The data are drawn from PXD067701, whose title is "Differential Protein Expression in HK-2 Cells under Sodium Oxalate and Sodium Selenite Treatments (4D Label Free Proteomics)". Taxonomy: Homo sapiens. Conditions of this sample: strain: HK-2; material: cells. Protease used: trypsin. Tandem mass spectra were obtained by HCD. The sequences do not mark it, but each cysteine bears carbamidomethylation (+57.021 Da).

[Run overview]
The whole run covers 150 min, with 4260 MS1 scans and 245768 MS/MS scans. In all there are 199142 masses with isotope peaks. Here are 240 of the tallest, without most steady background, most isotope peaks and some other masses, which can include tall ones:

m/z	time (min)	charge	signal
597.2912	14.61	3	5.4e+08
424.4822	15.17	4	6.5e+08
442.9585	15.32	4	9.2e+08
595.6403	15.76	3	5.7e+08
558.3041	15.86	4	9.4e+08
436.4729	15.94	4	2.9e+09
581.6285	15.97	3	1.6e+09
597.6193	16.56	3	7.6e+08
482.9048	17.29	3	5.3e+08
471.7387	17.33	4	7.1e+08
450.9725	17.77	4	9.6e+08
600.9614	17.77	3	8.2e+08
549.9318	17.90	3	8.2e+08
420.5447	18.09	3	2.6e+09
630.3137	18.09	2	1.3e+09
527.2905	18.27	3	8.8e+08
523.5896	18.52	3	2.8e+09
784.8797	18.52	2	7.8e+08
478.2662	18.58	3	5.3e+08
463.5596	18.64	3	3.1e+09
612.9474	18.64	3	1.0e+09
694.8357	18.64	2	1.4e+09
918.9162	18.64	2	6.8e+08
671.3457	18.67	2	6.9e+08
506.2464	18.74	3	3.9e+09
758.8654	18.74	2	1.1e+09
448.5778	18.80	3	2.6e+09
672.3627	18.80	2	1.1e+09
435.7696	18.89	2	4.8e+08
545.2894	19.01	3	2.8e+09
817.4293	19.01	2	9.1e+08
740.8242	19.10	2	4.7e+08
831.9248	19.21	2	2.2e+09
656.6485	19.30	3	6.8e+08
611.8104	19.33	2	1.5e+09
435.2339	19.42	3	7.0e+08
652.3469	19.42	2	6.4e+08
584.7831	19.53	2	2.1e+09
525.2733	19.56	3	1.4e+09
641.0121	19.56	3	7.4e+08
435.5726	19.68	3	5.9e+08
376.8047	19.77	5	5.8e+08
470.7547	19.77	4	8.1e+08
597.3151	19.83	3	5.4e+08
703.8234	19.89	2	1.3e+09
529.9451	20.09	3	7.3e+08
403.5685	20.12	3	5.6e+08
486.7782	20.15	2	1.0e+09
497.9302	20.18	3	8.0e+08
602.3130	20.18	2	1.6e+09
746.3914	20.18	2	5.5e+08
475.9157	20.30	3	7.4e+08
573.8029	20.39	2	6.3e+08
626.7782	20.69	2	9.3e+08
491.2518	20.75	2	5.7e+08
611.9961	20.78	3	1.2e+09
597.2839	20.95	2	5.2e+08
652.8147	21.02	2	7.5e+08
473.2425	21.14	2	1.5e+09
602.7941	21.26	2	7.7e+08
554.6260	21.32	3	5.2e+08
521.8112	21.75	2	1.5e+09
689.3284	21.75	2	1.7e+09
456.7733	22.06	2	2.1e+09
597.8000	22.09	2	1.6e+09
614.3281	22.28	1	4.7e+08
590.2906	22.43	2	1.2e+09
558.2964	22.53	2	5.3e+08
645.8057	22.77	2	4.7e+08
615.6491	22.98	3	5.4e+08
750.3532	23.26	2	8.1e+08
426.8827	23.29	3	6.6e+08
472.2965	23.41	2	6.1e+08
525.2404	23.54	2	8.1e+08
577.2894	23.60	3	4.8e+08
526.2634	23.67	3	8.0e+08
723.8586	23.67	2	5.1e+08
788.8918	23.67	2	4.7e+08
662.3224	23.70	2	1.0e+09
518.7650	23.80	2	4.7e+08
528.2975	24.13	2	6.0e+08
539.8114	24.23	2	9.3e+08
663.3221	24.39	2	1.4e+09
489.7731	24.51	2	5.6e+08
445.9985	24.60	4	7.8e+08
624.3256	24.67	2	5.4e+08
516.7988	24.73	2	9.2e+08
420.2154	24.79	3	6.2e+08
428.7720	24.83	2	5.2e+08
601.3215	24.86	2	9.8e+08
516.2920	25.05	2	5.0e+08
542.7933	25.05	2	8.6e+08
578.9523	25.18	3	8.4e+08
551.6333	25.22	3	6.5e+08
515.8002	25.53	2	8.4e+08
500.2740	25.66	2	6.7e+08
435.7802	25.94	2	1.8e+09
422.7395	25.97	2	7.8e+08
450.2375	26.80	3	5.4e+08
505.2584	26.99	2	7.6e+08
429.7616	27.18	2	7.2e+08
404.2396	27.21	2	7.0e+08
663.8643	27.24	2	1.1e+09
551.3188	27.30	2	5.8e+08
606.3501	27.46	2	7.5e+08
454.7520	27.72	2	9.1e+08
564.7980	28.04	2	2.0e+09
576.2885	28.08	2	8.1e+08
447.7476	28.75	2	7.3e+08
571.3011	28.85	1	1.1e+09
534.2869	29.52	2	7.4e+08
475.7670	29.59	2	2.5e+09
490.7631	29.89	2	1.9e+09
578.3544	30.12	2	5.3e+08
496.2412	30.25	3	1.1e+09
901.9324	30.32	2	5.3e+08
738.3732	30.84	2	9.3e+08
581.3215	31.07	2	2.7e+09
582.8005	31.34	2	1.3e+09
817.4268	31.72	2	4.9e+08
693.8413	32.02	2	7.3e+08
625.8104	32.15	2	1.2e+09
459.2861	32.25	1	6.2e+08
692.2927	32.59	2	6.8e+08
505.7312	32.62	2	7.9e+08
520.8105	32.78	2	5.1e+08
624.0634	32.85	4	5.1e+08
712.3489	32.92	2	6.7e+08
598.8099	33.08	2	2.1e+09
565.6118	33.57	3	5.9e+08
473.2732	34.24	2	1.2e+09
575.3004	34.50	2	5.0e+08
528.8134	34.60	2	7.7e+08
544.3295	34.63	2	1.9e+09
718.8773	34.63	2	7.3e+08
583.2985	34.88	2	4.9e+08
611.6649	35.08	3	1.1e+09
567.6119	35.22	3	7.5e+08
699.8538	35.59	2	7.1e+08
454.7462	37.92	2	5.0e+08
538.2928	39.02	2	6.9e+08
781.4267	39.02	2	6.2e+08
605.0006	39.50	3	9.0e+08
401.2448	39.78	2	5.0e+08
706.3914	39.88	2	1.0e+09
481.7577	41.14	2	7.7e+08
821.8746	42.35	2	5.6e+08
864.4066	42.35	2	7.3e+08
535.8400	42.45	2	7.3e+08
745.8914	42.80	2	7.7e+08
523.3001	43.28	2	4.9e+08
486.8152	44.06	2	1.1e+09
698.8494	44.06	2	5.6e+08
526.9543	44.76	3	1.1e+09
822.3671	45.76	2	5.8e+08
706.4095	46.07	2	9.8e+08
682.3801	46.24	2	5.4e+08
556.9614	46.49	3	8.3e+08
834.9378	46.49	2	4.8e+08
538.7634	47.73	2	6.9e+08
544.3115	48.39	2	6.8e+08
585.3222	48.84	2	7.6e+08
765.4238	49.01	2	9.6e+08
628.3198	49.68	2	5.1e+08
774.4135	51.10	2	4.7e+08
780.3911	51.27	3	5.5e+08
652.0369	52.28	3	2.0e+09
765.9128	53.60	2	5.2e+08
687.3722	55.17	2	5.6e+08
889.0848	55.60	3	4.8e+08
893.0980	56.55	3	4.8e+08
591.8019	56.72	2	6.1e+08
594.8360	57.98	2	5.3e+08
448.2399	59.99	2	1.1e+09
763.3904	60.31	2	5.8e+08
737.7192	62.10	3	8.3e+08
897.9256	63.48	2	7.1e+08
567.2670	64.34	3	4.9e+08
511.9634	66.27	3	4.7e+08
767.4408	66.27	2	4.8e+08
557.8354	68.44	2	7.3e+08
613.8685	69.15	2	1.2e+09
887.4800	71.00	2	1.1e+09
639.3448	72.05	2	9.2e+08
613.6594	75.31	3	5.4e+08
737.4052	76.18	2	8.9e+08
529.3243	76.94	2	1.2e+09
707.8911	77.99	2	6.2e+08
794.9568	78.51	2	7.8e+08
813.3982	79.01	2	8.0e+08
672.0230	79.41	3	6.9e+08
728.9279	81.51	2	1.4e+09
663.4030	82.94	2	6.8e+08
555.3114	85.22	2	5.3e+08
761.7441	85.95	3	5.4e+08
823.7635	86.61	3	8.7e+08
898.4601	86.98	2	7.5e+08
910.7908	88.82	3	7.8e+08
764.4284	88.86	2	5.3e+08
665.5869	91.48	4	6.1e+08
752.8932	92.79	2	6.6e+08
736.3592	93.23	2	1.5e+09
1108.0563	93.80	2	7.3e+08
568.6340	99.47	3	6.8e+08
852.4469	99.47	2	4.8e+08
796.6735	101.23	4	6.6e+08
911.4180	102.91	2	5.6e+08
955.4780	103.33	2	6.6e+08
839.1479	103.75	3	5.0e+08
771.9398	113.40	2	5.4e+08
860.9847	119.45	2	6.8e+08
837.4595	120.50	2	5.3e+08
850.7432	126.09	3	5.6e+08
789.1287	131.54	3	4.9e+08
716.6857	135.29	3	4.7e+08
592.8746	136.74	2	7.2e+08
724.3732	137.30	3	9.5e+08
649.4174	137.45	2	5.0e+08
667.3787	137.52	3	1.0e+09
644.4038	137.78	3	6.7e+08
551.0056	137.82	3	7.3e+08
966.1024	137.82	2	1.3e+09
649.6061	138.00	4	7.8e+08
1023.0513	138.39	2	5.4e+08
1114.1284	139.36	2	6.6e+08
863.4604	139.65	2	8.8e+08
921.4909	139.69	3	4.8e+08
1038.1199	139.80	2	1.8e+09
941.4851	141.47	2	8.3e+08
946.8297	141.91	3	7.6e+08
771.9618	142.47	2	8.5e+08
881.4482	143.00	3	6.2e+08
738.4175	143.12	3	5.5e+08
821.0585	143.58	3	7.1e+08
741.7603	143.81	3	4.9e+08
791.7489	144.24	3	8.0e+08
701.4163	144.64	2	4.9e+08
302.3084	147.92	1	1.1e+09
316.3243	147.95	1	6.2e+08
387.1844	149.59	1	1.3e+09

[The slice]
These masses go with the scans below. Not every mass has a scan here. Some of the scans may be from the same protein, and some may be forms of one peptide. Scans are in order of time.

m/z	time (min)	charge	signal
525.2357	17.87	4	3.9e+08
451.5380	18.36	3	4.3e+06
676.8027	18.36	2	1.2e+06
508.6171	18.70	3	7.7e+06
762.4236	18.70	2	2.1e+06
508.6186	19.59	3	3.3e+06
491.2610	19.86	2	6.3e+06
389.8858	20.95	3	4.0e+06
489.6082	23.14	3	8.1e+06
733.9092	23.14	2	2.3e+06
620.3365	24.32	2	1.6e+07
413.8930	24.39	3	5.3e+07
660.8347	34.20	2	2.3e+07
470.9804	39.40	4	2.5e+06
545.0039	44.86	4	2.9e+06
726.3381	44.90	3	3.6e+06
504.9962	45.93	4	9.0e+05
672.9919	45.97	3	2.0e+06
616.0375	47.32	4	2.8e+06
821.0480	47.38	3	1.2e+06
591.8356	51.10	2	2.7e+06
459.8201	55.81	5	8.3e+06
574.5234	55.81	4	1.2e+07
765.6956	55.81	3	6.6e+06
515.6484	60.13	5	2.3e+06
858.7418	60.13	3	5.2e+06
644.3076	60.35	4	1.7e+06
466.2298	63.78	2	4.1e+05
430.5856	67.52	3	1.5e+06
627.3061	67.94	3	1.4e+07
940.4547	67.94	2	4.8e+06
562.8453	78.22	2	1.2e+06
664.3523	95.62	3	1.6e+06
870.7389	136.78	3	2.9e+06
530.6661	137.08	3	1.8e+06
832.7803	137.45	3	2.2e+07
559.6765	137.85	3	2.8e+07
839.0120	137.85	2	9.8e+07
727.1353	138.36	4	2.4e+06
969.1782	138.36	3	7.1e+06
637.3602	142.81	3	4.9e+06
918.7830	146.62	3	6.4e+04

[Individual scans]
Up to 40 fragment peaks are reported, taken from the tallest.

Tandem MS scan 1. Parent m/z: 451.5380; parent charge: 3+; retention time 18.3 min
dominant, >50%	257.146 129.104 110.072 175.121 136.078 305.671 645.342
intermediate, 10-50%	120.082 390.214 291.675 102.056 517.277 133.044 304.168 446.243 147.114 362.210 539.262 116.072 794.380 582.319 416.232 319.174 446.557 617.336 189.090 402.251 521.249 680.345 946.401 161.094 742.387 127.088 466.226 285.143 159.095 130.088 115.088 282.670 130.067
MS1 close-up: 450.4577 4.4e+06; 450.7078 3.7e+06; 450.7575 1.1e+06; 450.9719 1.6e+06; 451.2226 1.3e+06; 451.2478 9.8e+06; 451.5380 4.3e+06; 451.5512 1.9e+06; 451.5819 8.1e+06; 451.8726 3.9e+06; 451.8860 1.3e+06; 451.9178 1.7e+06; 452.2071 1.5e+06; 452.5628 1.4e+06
Peptide call: CNFHNYDNLR (0.99)
Peak identities:
110.072 imm. H
120.082 imm. F
133.044 a1
136.078 imm. Y
175.121 y1
402.251 y3
466.226 y7^2
517.277 y4
680.345 y5
794.380 y6

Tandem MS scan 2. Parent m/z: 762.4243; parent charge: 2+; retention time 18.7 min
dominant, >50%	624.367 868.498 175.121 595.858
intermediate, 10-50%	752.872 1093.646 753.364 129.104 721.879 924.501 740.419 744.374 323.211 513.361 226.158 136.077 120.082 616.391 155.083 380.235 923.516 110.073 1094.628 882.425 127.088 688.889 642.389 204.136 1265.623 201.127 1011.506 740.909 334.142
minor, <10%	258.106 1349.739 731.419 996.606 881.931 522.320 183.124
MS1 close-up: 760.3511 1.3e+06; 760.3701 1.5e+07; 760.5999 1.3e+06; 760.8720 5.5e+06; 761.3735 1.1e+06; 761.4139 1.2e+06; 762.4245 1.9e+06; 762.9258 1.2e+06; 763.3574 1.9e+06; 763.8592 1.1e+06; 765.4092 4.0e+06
Peptide call: FEGPPKPEEPLKR (0.99)
Peak identities:
120.082 imm. F
127.088 int. GP-CO
155.083 int. GP
175.121 y1
226.158 int. PK
323.211 int. PPK
334.142 b3
380.235 int. GPPK
513.361 y4
595.858 y10^2
624.367 y11^2
642.389 y5
688.889 y12^2
868.498 y7
882.425 b8
996.606 y8
1011.506 b9
1093.646 y9
1349.739 b12

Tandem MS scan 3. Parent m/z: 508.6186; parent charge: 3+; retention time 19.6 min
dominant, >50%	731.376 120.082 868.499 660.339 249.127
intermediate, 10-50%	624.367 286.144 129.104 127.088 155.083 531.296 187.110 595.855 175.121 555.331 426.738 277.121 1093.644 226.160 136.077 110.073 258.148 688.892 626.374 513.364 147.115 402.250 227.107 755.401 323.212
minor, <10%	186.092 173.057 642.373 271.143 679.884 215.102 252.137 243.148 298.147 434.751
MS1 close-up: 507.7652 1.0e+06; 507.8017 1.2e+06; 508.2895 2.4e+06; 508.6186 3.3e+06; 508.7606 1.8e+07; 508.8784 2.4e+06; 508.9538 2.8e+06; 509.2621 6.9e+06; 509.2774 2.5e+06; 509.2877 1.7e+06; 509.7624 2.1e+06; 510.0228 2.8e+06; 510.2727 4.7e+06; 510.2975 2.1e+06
The same neutral mass as scan 2, at another charge. Shared peaks include that scan's y1, y4, y7, y9, y10^2, y11^2 and y12^2.
Peptide call: FEGPPKPEEPLKR (0.99)
Peak identities:
120.082 imm. F
175.121 y1
249.127 a2
252.137 int. GPP
277.121 b2
323.212 int. PPK
434.751 y7^2
513.364 y4
595.855 y10^2
624.367 y11^2
679.884 y12-H2O^2
688.892 y12^2
868.499 y7
1093.644 y9

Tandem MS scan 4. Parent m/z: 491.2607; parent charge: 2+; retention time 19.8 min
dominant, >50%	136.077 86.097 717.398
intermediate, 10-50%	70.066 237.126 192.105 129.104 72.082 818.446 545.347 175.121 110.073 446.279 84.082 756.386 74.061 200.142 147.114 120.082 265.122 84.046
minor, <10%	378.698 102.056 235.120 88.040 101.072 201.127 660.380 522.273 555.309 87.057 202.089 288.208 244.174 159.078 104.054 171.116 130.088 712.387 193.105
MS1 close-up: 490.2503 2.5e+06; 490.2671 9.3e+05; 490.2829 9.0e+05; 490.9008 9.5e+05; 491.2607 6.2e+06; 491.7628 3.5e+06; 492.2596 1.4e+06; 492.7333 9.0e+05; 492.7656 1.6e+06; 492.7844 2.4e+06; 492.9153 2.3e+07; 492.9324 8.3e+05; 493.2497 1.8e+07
Peptide call: YTGDVSALR (0.99)
Peak identities:
72.082 imm. V
74.061 imm. T
86.097 imm. L/I
88.040 imm. D
136.077 imm. Y
159.078 int. TG
175.121 y1
237.126 a2
265.122 b2
288.208 y2
446.279 y4
545.347 y5
660.380 y6
717.398 y7
818.446 y8

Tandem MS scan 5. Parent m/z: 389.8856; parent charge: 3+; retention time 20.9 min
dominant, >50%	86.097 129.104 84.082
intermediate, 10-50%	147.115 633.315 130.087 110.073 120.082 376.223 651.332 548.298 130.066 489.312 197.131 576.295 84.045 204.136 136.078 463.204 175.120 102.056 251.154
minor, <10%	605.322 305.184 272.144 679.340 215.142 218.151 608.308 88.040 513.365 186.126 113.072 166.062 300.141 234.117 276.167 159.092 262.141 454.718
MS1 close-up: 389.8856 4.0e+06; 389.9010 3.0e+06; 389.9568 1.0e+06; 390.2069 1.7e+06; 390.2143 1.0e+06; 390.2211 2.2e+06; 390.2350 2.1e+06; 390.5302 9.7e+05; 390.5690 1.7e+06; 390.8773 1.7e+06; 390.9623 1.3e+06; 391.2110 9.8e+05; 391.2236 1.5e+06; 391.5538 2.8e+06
Peptide call: IHGGGWALASAK (0.99)
Peak identities:
84.082 imm. K-NH3
86.097 imm. L/I
110.073 imm. H
129.104 y1-H2O
130.087 y1-NH3
147.115 y1
159.092 imm. W
218.151 y2
251.154 b2
305.184 y3
376.223 y4
489.312 y5
608.308 b6
679.340 b7

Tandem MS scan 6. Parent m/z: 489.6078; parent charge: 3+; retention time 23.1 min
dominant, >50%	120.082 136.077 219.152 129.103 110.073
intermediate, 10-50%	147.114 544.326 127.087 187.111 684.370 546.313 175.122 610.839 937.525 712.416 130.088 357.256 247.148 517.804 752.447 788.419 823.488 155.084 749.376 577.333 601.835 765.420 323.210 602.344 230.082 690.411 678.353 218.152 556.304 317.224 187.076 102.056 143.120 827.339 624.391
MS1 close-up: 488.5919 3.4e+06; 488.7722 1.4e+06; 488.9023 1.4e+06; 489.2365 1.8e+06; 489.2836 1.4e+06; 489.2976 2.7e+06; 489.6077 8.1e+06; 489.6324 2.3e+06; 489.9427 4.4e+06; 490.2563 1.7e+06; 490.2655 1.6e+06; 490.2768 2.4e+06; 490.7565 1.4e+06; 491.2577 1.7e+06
Peptide call: VFEGPPKPEEPLK (0.99)
Peak identities:
102.056 imm. E
120.082 imm. F
127.087 int. GP-CO
129.103 y1-H2O
130.088 y1-NH3
147.114 y1
155.084 int. GP
219.152 a2
247.148 b2
323.210 int. PPK
357.256 y3
517.804 y9^2
546.313 y10^2
601.835 y11-H2O^2
610.839 y11^2
678.353 int. PPKPEE
684.370 y12^2
Another precursor seems to contribute: TRPVVAAGAVGLAQR/3 at m/z 489.30, with y1 175.122, y5 544.326, b6 624.391, b8 752.447, b9 823.488

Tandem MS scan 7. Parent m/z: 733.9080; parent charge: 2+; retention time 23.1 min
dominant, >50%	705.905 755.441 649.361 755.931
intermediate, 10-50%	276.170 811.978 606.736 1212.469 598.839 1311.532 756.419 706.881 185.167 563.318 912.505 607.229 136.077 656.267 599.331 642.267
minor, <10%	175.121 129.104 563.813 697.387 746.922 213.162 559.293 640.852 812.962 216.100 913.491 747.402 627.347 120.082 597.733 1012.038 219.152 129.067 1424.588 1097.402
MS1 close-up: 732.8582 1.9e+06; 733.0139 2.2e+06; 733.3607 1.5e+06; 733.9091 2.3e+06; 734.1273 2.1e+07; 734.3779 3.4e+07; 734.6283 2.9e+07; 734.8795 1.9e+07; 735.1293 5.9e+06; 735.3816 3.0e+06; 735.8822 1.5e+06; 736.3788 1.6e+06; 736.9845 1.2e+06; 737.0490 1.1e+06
Peptide call: VFEGPPKPEEPLK (0.60)
Peak identities:
120.082 imm. F
129.104 y1-H2O
219.152 a2

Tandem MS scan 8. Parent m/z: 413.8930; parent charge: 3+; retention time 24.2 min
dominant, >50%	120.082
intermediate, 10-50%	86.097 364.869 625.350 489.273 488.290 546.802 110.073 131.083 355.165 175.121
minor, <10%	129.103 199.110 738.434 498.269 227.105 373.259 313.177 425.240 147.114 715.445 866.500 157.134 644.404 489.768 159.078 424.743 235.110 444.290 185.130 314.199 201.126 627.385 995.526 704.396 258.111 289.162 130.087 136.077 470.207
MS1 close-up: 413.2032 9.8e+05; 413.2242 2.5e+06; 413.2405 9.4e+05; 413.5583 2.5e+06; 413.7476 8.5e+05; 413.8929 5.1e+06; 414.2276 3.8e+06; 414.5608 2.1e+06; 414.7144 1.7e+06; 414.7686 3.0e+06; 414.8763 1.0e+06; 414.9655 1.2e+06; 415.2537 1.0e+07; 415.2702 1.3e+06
Peptide call: FPEQIHDVVR (0.99)
Peak identities:
86.097 imm. L/I
110.073 imm. H
120.082 imm. F
175.121 y1
199.110 int. PE-CO
227.105 int. PE
258.111 int. EQ
313.177 y5^2
355.165 int. PEQ
364.869 y9^3
373.259 y3
424.743 y7-H2O^2
425.240 y7-NH3^2
488.290 y4
489.273 y8-H2O^2
489.768 y8-NH3^2
498.269 y8^2
546.802 y9^2
625.350 y5
738.434 y6
866.500 y7
995.526 y8

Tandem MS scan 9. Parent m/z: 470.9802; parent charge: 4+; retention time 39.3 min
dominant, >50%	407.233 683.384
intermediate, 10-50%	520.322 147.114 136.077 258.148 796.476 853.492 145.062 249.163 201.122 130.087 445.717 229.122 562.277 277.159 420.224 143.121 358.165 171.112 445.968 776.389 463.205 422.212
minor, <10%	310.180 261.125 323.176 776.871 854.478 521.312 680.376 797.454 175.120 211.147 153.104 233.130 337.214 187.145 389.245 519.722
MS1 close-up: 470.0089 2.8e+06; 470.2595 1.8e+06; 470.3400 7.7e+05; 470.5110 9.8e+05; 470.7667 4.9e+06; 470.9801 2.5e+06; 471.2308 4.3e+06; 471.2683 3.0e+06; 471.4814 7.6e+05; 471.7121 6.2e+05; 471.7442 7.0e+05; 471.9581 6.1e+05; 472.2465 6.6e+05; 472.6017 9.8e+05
Peptide call: TPMDEALHFGHHDVFK (0.35)
Peak identities:
130.087 y1-NH3
147.114 y1
171.112 a2
277.159 y2-NH3
323.176 y5^2
562.277 y9^2

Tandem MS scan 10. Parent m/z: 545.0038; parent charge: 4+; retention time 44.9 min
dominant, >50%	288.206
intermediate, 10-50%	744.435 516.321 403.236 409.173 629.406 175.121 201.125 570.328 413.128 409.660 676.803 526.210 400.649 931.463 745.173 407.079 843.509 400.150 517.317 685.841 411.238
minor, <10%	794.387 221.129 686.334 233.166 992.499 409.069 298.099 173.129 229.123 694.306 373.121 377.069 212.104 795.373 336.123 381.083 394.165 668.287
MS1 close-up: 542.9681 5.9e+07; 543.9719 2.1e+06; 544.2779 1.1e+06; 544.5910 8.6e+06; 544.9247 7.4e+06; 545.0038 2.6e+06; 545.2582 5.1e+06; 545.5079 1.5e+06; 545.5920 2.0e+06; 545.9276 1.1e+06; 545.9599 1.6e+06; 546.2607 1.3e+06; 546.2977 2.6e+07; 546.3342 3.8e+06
Peptide call: CHDLVSLCNFHNYDNLR (0.85)
Peak identities:
175.121 y1
288.206 y2
298.099 b2
413.128 b3
526.210 b4
668.287 b16^3
676.803 y10^2
694.306 b6-H2O
794.387 y6

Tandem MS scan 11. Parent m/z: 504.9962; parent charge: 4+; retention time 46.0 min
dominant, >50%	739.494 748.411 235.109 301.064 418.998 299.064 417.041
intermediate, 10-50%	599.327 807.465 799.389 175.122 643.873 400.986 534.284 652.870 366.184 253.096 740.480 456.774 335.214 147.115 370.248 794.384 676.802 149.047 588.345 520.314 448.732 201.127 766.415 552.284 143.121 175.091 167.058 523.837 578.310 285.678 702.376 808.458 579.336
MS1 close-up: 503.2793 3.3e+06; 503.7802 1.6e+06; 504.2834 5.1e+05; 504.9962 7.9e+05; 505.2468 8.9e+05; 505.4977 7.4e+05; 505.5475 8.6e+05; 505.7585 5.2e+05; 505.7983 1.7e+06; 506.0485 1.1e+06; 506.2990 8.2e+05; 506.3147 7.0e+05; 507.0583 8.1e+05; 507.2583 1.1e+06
Relative to scan 10, this peptide measures about 160.03 Da lighter. Shared peaks include scan 10's y1, y6 and y10^2. Shifted by that mass: that scan's b3 to 253.096 (b2 here), b4 to 366.184 (b3 here).
Peptide call: HDLVSLCNFHNYDNLR (0.75)
Peak identities:
175.122 y1
253.096 b2
366.184 b3
534.284 b5-H2O
552.284 b5
676.802 y10^2
794.384 y6

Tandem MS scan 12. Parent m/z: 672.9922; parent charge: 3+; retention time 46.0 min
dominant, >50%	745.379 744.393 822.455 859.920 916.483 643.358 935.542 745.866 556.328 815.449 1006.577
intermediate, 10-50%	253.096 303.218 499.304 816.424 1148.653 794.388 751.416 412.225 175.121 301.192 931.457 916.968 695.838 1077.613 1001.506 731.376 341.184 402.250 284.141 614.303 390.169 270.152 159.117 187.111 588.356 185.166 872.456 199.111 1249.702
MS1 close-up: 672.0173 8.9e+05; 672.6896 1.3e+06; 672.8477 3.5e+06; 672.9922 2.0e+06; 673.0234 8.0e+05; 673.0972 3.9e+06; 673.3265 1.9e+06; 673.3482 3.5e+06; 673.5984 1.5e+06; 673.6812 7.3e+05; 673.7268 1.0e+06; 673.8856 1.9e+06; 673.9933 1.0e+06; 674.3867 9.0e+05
Relative to scan 10, this peptide measures about 160.03 Da lighter. Recurring here: that scan's y1 and y6. Moved by the same mass: that scan's b3 to 253.096 (b2 here).
Peptide call: HDLVSLCNFHNYDNLR (0.85)
Peak identities:
175.121 y1
253.096 b2
402.250 y3
794.388 y6
931.457 y7

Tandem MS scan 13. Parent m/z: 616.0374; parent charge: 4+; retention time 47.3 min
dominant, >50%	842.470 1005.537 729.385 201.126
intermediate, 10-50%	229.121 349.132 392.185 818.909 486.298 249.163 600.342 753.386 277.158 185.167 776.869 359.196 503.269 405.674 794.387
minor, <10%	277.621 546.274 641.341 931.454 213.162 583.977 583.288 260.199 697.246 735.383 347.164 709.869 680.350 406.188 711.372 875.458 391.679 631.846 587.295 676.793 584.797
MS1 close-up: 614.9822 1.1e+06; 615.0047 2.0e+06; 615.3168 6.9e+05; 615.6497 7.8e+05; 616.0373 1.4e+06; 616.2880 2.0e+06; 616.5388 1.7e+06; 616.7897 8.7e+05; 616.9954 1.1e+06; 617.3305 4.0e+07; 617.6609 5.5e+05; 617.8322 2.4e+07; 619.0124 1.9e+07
Relative to scan 10, this peptide measures about 284.13 Da heavier. The peaks in common include that scan's y6 and y10^2. Moved by the same mass: scan 10's b3 to 697.246 (b5 here).
Peptide call: HFCHDLVSLCNFHNYDNLR (0.90)
Peak identities:
349.132 b5^2
405.674 b6^2
546.274 b9-H2O^2
676.793 y10^2
680.350 y5
697.246 b5
776.869 y12^2
794.387 y6
931.454 y7

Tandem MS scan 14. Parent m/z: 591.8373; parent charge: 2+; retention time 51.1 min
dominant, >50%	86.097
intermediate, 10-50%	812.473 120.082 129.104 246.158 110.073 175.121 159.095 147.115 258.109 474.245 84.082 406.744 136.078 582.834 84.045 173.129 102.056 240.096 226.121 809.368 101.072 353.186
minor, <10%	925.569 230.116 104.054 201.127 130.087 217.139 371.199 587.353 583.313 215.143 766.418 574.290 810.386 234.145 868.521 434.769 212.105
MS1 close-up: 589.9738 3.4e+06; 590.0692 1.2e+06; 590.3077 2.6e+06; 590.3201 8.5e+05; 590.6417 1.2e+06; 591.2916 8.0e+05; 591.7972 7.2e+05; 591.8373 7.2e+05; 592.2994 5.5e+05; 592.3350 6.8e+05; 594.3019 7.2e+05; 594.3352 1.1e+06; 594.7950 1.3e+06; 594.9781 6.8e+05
Peptide call: QELPQLLDAR (0.99)
Peak identities:
84.045 imm. E-H2O
86.097 imm. L/I
101.072 a1
102.056 imm. E
175.121 y1
226.121 int. PQ
230.116 a2
240.096 b2-H2O
246.158 y2
258.109 b2
353.186 b3-H2O
371.199 b3
406.744 y7^2
582.834 prec-H2O^2
583.313 prec-NH3^2
587.353 y5
812.473 y7
925.569 y8

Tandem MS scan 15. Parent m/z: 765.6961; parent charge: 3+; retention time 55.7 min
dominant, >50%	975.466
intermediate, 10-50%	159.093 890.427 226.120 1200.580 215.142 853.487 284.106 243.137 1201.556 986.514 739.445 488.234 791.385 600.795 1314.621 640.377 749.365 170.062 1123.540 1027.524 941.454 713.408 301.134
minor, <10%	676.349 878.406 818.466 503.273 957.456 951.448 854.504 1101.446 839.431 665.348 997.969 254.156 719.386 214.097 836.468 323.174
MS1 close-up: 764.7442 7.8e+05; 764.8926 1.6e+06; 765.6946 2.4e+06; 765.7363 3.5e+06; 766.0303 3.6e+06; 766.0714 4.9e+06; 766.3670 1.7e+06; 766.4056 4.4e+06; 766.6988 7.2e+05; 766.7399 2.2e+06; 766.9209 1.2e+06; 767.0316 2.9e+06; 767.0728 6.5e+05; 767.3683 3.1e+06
Peptide call: WNNTPMDEALHFGHHDVFK (0.90)
Peak identities:
159.093 imm. W
284.106 b2-NH3
301.134 b2
323.174 y5^2
839.431 y7
890.427 y15^2
997.969 y17^2
1123.540 y9

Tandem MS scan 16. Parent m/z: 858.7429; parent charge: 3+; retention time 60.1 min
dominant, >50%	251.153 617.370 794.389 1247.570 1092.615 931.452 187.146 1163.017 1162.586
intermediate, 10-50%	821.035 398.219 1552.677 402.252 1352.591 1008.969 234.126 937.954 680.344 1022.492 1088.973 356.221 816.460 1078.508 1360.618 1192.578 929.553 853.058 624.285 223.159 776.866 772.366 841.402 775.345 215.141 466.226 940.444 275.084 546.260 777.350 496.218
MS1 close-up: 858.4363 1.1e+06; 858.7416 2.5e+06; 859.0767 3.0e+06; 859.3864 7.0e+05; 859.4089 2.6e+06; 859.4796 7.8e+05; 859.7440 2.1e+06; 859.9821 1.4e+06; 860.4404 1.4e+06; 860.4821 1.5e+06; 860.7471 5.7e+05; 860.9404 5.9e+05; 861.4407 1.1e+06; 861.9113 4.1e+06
Relative to scan 13, the neutral mass is about 113.09 Da heavier. The peaks in common include scan 13's y5, y6, y7 and y12^2.
Peptide call: IHFCHDLVSLCNFHNYDNLR (0.99)
Peak identities:
223.159 a2
251.153 b2
275.084 int. CN
398.219 b3
402.252 y3
466.226 y7^2
546.260 b9-H2O^2
680.344 y5
776.866 y12^2
777.350 y6-NH3
794.389 y6
821.035 y19^3
853.058 prec-NH3^3
931.452 y7
940.444 y15^2
1008.969 y16^2
1022.492 b8
1078.508 y8
1088.973 y17^2
1192.578 y9
1352.591 y10
1552.677 y12

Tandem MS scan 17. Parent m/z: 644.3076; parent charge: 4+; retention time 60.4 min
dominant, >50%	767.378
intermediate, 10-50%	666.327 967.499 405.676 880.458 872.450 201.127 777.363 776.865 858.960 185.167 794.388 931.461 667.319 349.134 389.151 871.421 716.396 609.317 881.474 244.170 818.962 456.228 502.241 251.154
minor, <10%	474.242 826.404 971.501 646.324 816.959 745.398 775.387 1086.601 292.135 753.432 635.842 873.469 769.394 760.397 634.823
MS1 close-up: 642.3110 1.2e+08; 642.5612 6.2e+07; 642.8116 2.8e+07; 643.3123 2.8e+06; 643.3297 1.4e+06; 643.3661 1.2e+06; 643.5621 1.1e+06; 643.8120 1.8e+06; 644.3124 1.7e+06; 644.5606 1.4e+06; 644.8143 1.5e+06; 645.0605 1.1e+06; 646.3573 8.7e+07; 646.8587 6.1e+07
Peptide call: IHFCHDLVSLCNFHNYDNLR (0.30)
Peak identities:
251.154 b2
405.676 b6^2
776.865 y12^2
777.363 y6-NH3
794.388 y6

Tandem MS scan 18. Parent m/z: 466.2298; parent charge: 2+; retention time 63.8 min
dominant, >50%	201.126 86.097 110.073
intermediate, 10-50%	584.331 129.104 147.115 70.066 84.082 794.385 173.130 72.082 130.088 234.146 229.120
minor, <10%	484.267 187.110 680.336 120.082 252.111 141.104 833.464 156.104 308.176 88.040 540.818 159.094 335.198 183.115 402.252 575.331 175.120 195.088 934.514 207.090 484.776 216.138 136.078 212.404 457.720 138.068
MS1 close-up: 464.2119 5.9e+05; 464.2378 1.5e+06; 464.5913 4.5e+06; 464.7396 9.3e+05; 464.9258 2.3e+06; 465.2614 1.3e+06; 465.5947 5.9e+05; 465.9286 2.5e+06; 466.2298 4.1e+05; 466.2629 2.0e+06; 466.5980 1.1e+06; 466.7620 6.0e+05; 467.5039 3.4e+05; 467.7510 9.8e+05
Compared with scan 1, this peptide measures about 421.15 Da lighter. The peaks in common include scan 1's y1, y3, y5 and y6.
Peptide call: HNYDNLR (0.55)
Peak identities:
86.097 imm. L/I
88.040 imm. D
110.073 imm. H
136.078 imm. Y
175.120 y1
252.111 b2
402.252 y3
680.336 y5
794.385 y6

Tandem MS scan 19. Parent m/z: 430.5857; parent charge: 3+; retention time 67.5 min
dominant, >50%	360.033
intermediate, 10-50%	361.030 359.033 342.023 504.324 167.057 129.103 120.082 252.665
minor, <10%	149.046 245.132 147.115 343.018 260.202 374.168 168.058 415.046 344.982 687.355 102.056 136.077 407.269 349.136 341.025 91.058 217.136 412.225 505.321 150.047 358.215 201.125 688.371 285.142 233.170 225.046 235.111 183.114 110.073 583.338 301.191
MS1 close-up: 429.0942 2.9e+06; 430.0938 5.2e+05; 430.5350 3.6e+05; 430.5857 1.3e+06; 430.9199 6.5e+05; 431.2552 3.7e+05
Peptide call: NAKPFEVPFLK (0.99)
Peak identities:
102.056 imm. E
120.082 imm. F
129.103 y1-H2O
147.115 y1
252.665 y4^2
260.202 y2
407.269 y3
504.324 y4
687.355 b6

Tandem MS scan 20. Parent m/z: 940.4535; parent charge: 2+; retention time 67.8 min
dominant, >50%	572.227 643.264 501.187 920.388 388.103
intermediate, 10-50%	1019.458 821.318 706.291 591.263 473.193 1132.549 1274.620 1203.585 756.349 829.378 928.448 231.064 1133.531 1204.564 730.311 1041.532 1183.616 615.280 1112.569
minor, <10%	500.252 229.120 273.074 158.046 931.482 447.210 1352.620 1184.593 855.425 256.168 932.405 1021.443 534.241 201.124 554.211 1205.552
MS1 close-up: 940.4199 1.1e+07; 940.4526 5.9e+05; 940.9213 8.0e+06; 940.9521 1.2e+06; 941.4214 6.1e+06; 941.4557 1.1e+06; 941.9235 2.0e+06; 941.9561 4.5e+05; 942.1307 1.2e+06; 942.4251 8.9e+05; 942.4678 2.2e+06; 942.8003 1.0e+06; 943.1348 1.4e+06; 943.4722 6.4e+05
Peptide call: none found

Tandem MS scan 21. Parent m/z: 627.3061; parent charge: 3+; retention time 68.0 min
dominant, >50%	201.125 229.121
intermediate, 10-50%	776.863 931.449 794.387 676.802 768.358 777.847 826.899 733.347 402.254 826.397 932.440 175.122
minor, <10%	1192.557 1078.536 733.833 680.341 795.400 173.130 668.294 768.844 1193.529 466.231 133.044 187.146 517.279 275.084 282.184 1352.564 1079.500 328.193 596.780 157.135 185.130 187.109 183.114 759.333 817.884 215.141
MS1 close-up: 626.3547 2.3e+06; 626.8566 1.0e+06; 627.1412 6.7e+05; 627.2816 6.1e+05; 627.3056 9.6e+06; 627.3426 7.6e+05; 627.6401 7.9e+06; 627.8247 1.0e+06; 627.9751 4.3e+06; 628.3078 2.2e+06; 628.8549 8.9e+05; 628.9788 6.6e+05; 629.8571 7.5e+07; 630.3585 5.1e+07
Compared with scan 12, the neutral mass is about 137.06 Da lighter. Shared peaks include scan 12's y1, y3, y6 and y7.
Peptide call: DLVSLCNFHNYDNLR (0.99)
Peak identities:
133.044 imm. C(cam)
175.122 y1
187.109 int. VS
201.125 a2
229.121 b2
275.084 int. CN
328.193 b3
402.254 y3
466.231 y7^2
517.279 y4
596.780 y9^2
668.294 y10-NH3^2
676.802 y10^2
680.341 y5
733.347 y11^2
768.358 y12-NH3^2
776.863 y12^2
794.387 y6
817.884 y13-NH3^2
826.397 y13^2
826.899 y13^2+i
931.449 y7
932.440 b8-NH3
1078.536 y8
1192.557 y9

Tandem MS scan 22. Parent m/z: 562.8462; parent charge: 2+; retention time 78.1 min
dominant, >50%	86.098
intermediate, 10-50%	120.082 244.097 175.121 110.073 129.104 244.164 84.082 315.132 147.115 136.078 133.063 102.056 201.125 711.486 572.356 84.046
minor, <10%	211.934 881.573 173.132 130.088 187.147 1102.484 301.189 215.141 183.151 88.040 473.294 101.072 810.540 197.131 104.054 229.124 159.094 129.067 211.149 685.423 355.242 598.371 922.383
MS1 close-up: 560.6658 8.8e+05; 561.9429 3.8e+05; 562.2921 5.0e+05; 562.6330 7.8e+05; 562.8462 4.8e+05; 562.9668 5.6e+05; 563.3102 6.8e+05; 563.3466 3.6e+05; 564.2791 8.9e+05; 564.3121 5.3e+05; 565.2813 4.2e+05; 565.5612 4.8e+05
Peptide call: DQAVLQLLPK (0.99)
Peak identities:
84.046 imm. Q-NH3
84.082 imm. K-NH3
86.098 imm. L/I
88.040 a1
101.072 imm. Q
129.104 y1-H2O
130.088 y1-NH3
147.115 y1
244.097 b2
244.164 y2
315.132 b3
711.486 y6
810.540 y7
881.573 y8

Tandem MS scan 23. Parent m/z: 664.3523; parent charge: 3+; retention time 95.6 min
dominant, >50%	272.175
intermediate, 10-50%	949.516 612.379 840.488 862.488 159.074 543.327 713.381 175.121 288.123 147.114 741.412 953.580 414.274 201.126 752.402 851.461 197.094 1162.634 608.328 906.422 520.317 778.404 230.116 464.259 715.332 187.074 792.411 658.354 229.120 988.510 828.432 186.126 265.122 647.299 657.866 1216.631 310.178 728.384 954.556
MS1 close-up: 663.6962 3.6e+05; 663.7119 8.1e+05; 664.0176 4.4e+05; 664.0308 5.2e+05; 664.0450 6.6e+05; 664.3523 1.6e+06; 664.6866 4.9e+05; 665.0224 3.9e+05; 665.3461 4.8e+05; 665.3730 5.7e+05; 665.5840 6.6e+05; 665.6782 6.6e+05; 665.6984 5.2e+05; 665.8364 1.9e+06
Peptide call: NQAQCLINVSGDAVVFVR at M+1 (0.80)
Peak identities:
175.121 y1
715.332 b6
862.488 y8
949.516 y9
1162.634 y11

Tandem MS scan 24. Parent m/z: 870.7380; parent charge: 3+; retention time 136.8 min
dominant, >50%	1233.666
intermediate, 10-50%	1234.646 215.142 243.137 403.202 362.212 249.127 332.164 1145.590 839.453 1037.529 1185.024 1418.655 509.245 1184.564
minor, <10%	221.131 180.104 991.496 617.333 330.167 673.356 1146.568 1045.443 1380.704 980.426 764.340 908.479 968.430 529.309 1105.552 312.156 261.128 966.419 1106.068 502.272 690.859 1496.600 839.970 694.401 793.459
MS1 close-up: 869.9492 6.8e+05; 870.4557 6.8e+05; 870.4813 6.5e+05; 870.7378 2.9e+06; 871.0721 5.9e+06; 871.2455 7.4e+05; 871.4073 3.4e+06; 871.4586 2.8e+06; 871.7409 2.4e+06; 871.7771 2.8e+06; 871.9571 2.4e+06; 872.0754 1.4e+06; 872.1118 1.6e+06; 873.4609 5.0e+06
Peptide call: LESAGVEVTLDHFEDGFHGCMIF (0.60)
Peak identities:
215.142 a2
243.137 b2
312.156 b3-H2O
330.167 b3
968.430 y8
1380.704 b13-H2O
1496.600 y12

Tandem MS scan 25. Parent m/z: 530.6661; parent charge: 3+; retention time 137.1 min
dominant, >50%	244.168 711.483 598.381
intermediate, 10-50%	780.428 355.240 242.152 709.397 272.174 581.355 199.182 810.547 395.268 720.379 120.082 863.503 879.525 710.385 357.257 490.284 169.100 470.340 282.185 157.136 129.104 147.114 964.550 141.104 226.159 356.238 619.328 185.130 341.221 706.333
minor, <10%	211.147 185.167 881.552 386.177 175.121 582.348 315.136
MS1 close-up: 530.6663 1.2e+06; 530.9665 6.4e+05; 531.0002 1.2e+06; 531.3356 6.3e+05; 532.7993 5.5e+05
Compared with scan 22, the neutral mass is about 465.30 Da heavier. Recurring here: scan 22's y1, y2, y6 and y7. Moved by the same mass: scan 22's b2 to 709.397 (b7 here), b3 to 780.428 (b8 here).
Peptide call: APLIADQAVLQLLPK (0.99)
Peak identities:
129.104 y1-H2O
141.104 a2
147.114 y1
157.136 int. IA-CO
169.100 b2
185.130 int. IA
211.147 int. PL
226.159 y2-H2O
242.152 int. LQ
244.168 y2
282.185 b3
341.221 int. VLQ
356.238 y6^2
357.257 y3
395.268 b4
470.340 y4
581.355 y5-NH3
598.381 y5
709.397 b7
711.483 y6
780.428 b8
810.547 y7

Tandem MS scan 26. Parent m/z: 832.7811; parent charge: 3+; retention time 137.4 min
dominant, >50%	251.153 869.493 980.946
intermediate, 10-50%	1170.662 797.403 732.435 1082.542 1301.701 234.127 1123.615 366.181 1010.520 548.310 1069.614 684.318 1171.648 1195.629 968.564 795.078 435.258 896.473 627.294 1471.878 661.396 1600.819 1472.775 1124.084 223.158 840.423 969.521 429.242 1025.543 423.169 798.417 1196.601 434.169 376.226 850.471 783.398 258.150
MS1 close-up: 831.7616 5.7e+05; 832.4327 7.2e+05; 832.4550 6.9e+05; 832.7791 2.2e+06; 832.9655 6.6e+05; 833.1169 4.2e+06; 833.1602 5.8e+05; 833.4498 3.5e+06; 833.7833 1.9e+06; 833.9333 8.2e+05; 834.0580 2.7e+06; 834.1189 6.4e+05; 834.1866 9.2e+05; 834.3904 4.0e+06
Peptide call: SLLDLPEQDAQHLPRREPEPR (0.60)
Peak identities:
429.242 b4
783.398 y6
896.473 b8
1025.543 y17-H2O^2
1082.542 b10
1196.601 y20-NH3^2
1600.819 y13

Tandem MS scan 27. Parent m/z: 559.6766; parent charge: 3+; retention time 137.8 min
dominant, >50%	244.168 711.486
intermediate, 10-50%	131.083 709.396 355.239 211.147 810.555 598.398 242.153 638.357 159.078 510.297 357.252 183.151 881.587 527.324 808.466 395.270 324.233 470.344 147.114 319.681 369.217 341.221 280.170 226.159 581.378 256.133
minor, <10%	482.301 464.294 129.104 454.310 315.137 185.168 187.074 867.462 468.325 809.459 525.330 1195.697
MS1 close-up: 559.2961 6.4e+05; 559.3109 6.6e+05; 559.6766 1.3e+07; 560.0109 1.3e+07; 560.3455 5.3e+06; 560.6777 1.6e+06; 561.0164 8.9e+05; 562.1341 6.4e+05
Against scan 25, this peptide measures about 87.03 Da heavier. The peaks in common include that scan's y1, y2, y3, y4, y6 and y7. Moved by the same mass: scan 25's b2 to 256.133 (b3 here), b3 to 369.217 (b4 here), b4 to 482.301 (b5 here), b8 to 867.462 (b9 here).
Peptide call: SAPLIADQAVLQLLPK (0.99)
Peak identities:
129.104 y1-H2O
131.083 a2
147.114 y1
159.078 b2
183.151 int. PL-CO
187.074 int. AD
211.147 int. PL
226.159 y2-H2O
242.153 int. LQ
244.168 y2
256.133 b3
324.233 int. PLI
341.221 a4
355.239 int. LQL
357.252 y3
369.217 b4
395.270 int. APLI
454.310 a5
464.294 b5-H2O
468.325 int. LQLL
470.344 y4
482.301 b5
510.297 int. PLIAD
581.378 y5-NH3
598.398 y5
638.357 int. PLIADQ
711.486 y6
810.555 y7
867.462 b9
881.587 y8
1195.697 y11

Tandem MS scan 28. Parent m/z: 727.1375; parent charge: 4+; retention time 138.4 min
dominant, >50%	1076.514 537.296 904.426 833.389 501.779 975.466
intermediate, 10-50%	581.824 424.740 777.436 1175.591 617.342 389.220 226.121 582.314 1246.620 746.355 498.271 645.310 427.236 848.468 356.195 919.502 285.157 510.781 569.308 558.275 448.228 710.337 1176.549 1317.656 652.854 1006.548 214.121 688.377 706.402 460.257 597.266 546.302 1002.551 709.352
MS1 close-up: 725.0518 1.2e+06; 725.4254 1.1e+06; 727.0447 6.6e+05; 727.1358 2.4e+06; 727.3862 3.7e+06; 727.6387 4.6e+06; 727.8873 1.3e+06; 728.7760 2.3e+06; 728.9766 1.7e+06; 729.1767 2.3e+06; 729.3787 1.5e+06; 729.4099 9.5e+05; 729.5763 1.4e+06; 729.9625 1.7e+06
Peptide call: HLLPTSGAAATAAAAAAAAAAVTAASTSYYGR (0.99)
Peak identities:
214.121 int. AAA
285.157 int. AAAA
389.220 b8^2
424.740 b9^2
460.257 b10^2
501.779 b11-H2O^2
510.781 b11^2
537.296 b12-H2O^2
546.302 b12^2
558.275 y4
581.824 b13^2
617.342 b14^2
645.310 y5
652.854 b15^2
688.377 b16^2
706.402 b7
746.355 y6
777.436 b8
833.389 y7
848.468 b9
904.426 y8
919.502 b10
975.466 y9
1002.551 b11-H2O
1076.514 y10
1175.591 y11
1246.620 y12
1317.656 y13

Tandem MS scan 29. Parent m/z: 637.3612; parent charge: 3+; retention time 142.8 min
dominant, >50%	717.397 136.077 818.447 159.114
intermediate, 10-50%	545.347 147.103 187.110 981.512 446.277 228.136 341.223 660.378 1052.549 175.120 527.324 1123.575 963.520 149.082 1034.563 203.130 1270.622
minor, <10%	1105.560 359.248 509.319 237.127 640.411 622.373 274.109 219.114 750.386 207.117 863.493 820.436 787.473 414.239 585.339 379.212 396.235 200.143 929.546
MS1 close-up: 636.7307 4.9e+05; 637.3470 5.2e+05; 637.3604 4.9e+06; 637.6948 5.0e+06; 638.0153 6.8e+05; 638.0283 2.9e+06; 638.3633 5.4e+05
Relative to scan 4, this peptide measures about 928.55 Da heavier. Shared peaks include scan 4's y1, y4, y5, y6, y7 and y8.
Peptide call: SVINLLFAAYTGDVSALR (0.99)
Peak identities:
136.077 imm. Y
159.114 a2
175.120 y1
187.110 b2
200.143 int. IN-CO
219.114 int. FA
228.136 int. IN
274.109 int. TGD
341.223 int. INL
359.248 y3
414.239 b4
446.277 y4
509.319 b5-H2O
527.324 b5
545.347 y5
640.411 b6
660.378 y6
717.397 y7
787.473 b7
818.447 y8
981.512 y9
1052.549 y10

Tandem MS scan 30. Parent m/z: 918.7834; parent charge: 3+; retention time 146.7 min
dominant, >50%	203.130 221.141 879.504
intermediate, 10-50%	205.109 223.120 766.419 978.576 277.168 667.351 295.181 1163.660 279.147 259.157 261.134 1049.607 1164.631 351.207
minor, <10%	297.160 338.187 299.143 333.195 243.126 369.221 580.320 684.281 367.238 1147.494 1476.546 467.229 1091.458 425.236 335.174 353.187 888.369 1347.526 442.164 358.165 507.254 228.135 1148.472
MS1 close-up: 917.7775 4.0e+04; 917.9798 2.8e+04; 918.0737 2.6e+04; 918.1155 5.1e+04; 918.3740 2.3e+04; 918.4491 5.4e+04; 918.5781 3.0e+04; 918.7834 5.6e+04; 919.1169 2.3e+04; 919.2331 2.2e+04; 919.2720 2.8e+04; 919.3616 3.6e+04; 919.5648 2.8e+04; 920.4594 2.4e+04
Peptide call: YYDELCTAMAEELNAVIVSIEYR at M+2 (0.99)
Peak identities:
299.143 a2
338.187 y2
358.165 int. DEL
442.164 b3
467.229 y3
580.320 y4
667.351 y5
766.419 y6
879.504 y7
978.576 y8
1049.607 y9
1163.660 y10
1347.526 b11

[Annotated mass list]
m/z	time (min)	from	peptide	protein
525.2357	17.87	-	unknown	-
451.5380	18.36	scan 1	CNFHNYDNLR	GLS
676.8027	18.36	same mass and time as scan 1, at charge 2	CNFHNYDNLR	GLS
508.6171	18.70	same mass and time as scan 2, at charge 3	FEGPPKPEEPLKR	NCEH1
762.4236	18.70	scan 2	FEGPPKPEEPLKR	NCEH1
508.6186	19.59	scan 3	FEGPPKPEEPLKR	NCEH1
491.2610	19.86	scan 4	YTGDVSALR	GLS
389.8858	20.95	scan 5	IHGGGWALASAK	NCEH1
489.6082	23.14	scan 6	VFEGPPKPEEPLK	NCEH1
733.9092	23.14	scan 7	VFEGPPKPEEPLK (uncertain)	NCEH1, if the peptide is right
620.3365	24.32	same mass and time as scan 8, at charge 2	FPEQIHDVVR	NCEH1
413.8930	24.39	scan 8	FPEQIHDVVR	NCEH1
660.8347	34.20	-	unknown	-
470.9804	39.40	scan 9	TPMDEALHFGHHDVFK (only a guess)	GLS, if the peptide is right
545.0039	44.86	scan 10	CHDLVSLCNFHNYDNLR	GLS
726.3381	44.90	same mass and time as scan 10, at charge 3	CHDLVSLCNFHNYDNLR	GLS
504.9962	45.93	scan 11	HDLVSLCNFHNYDNLR (uncertain)	GLS, if the peptide is right
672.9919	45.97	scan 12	HDLVSLCNFHNYDNLR	GLS
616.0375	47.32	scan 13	HFCHDLVSLCNFHNYDNLR	GLS
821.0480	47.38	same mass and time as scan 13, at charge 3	HFCHDLVSLCNFHNYDNLR	GLS
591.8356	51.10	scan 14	QELPQLLDAR	NCEH1
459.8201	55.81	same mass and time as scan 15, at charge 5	WNNTPMDEALHFGHHDVFK	GLS
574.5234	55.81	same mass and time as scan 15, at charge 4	WNNTPMDEALHFGHHDVFK	GLS
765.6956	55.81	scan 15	WNNTPMDEALHFGHHDVFK	GLS
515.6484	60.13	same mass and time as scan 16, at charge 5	IHFCHDLVSLCNFHNYDNLR	GLS
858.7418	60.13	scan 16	IHFCHDLVSLCNFHNYDNLR	GLS
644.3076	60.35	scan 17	IHFCHDLVSLCNFHNYDNLR (only a guess)	GLS, if the peptide is right
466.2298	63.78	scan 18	HNYDNLR (uncertain)	GLS (or a close relative), if the peptide is right
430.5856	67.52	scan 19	NAKPFEVPFLK	NUDT5
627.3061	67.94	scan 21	DLVSLCNFHNYDNLR	GLS
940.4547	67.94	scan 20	unknown	-
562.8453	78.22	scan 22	DQAVLQLLPK	NCEH1
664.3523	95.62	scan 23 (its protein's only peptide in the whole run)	NQAQCLINVSGDAVVFVR at M+1 (uncertain)	C2CD5, if the peptide is right (rests on one peptide)
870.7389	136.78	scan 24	LESAGVEVTLDHFEDGFHGCMIF (uncertain)	NCEH1, if the peptide is right
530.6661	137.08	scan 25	APLIADQAVLQLLPK	NCEH1
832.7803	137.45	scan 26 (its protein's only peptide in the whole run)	SLLDLPEQDAQHLPRREPEPR (uncertain)	NKX2-8, if the peptide is right (rests on one peptide)
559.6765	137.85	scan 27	SAPLIADQAVLQLLPK	NCEH1
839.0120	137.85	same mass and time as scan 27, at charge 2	SAPLIADQAVLQLLPK	NCEH1
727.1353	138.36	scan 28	HLLPTSGAAATAAAAAAAAAAVTAASTSYYGR	RBM4
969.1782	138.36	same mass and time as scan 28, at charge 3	HLLPTSGAAATAAAAAAAAAAVTAASTSYYGR	RBM4
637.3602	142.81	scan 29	SVINLLFAAYTGDVSALR	GLS
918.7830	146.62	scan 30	YYDELCTAMAEELNAVIVSIEYR at M+2	NCEH1

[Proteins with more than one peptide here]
- Scans 1, 4, 10, 12, 13, 15, 16, 21 and 29: 9 peptides of Glutaminase kidney isoform, mitochondrial (GLS, O94925). These scans cover residues 515-534, 553-570 and 619-637 of its 669 residues. Scans 9, 11, 17 and 18 may belong here too.
- Scans 2, 3, 5, 6, 8, 14, 22, 25, 27 and 30: 9 peptides of Neutral cholesterol ester hydrolase 1 (NCEH1, Q6PIU2). These scans cover residues 94-107, 112-123, 126-148, 155-164 and 314-339 of its 408 residues. Scans 7 and 24 may belong here too.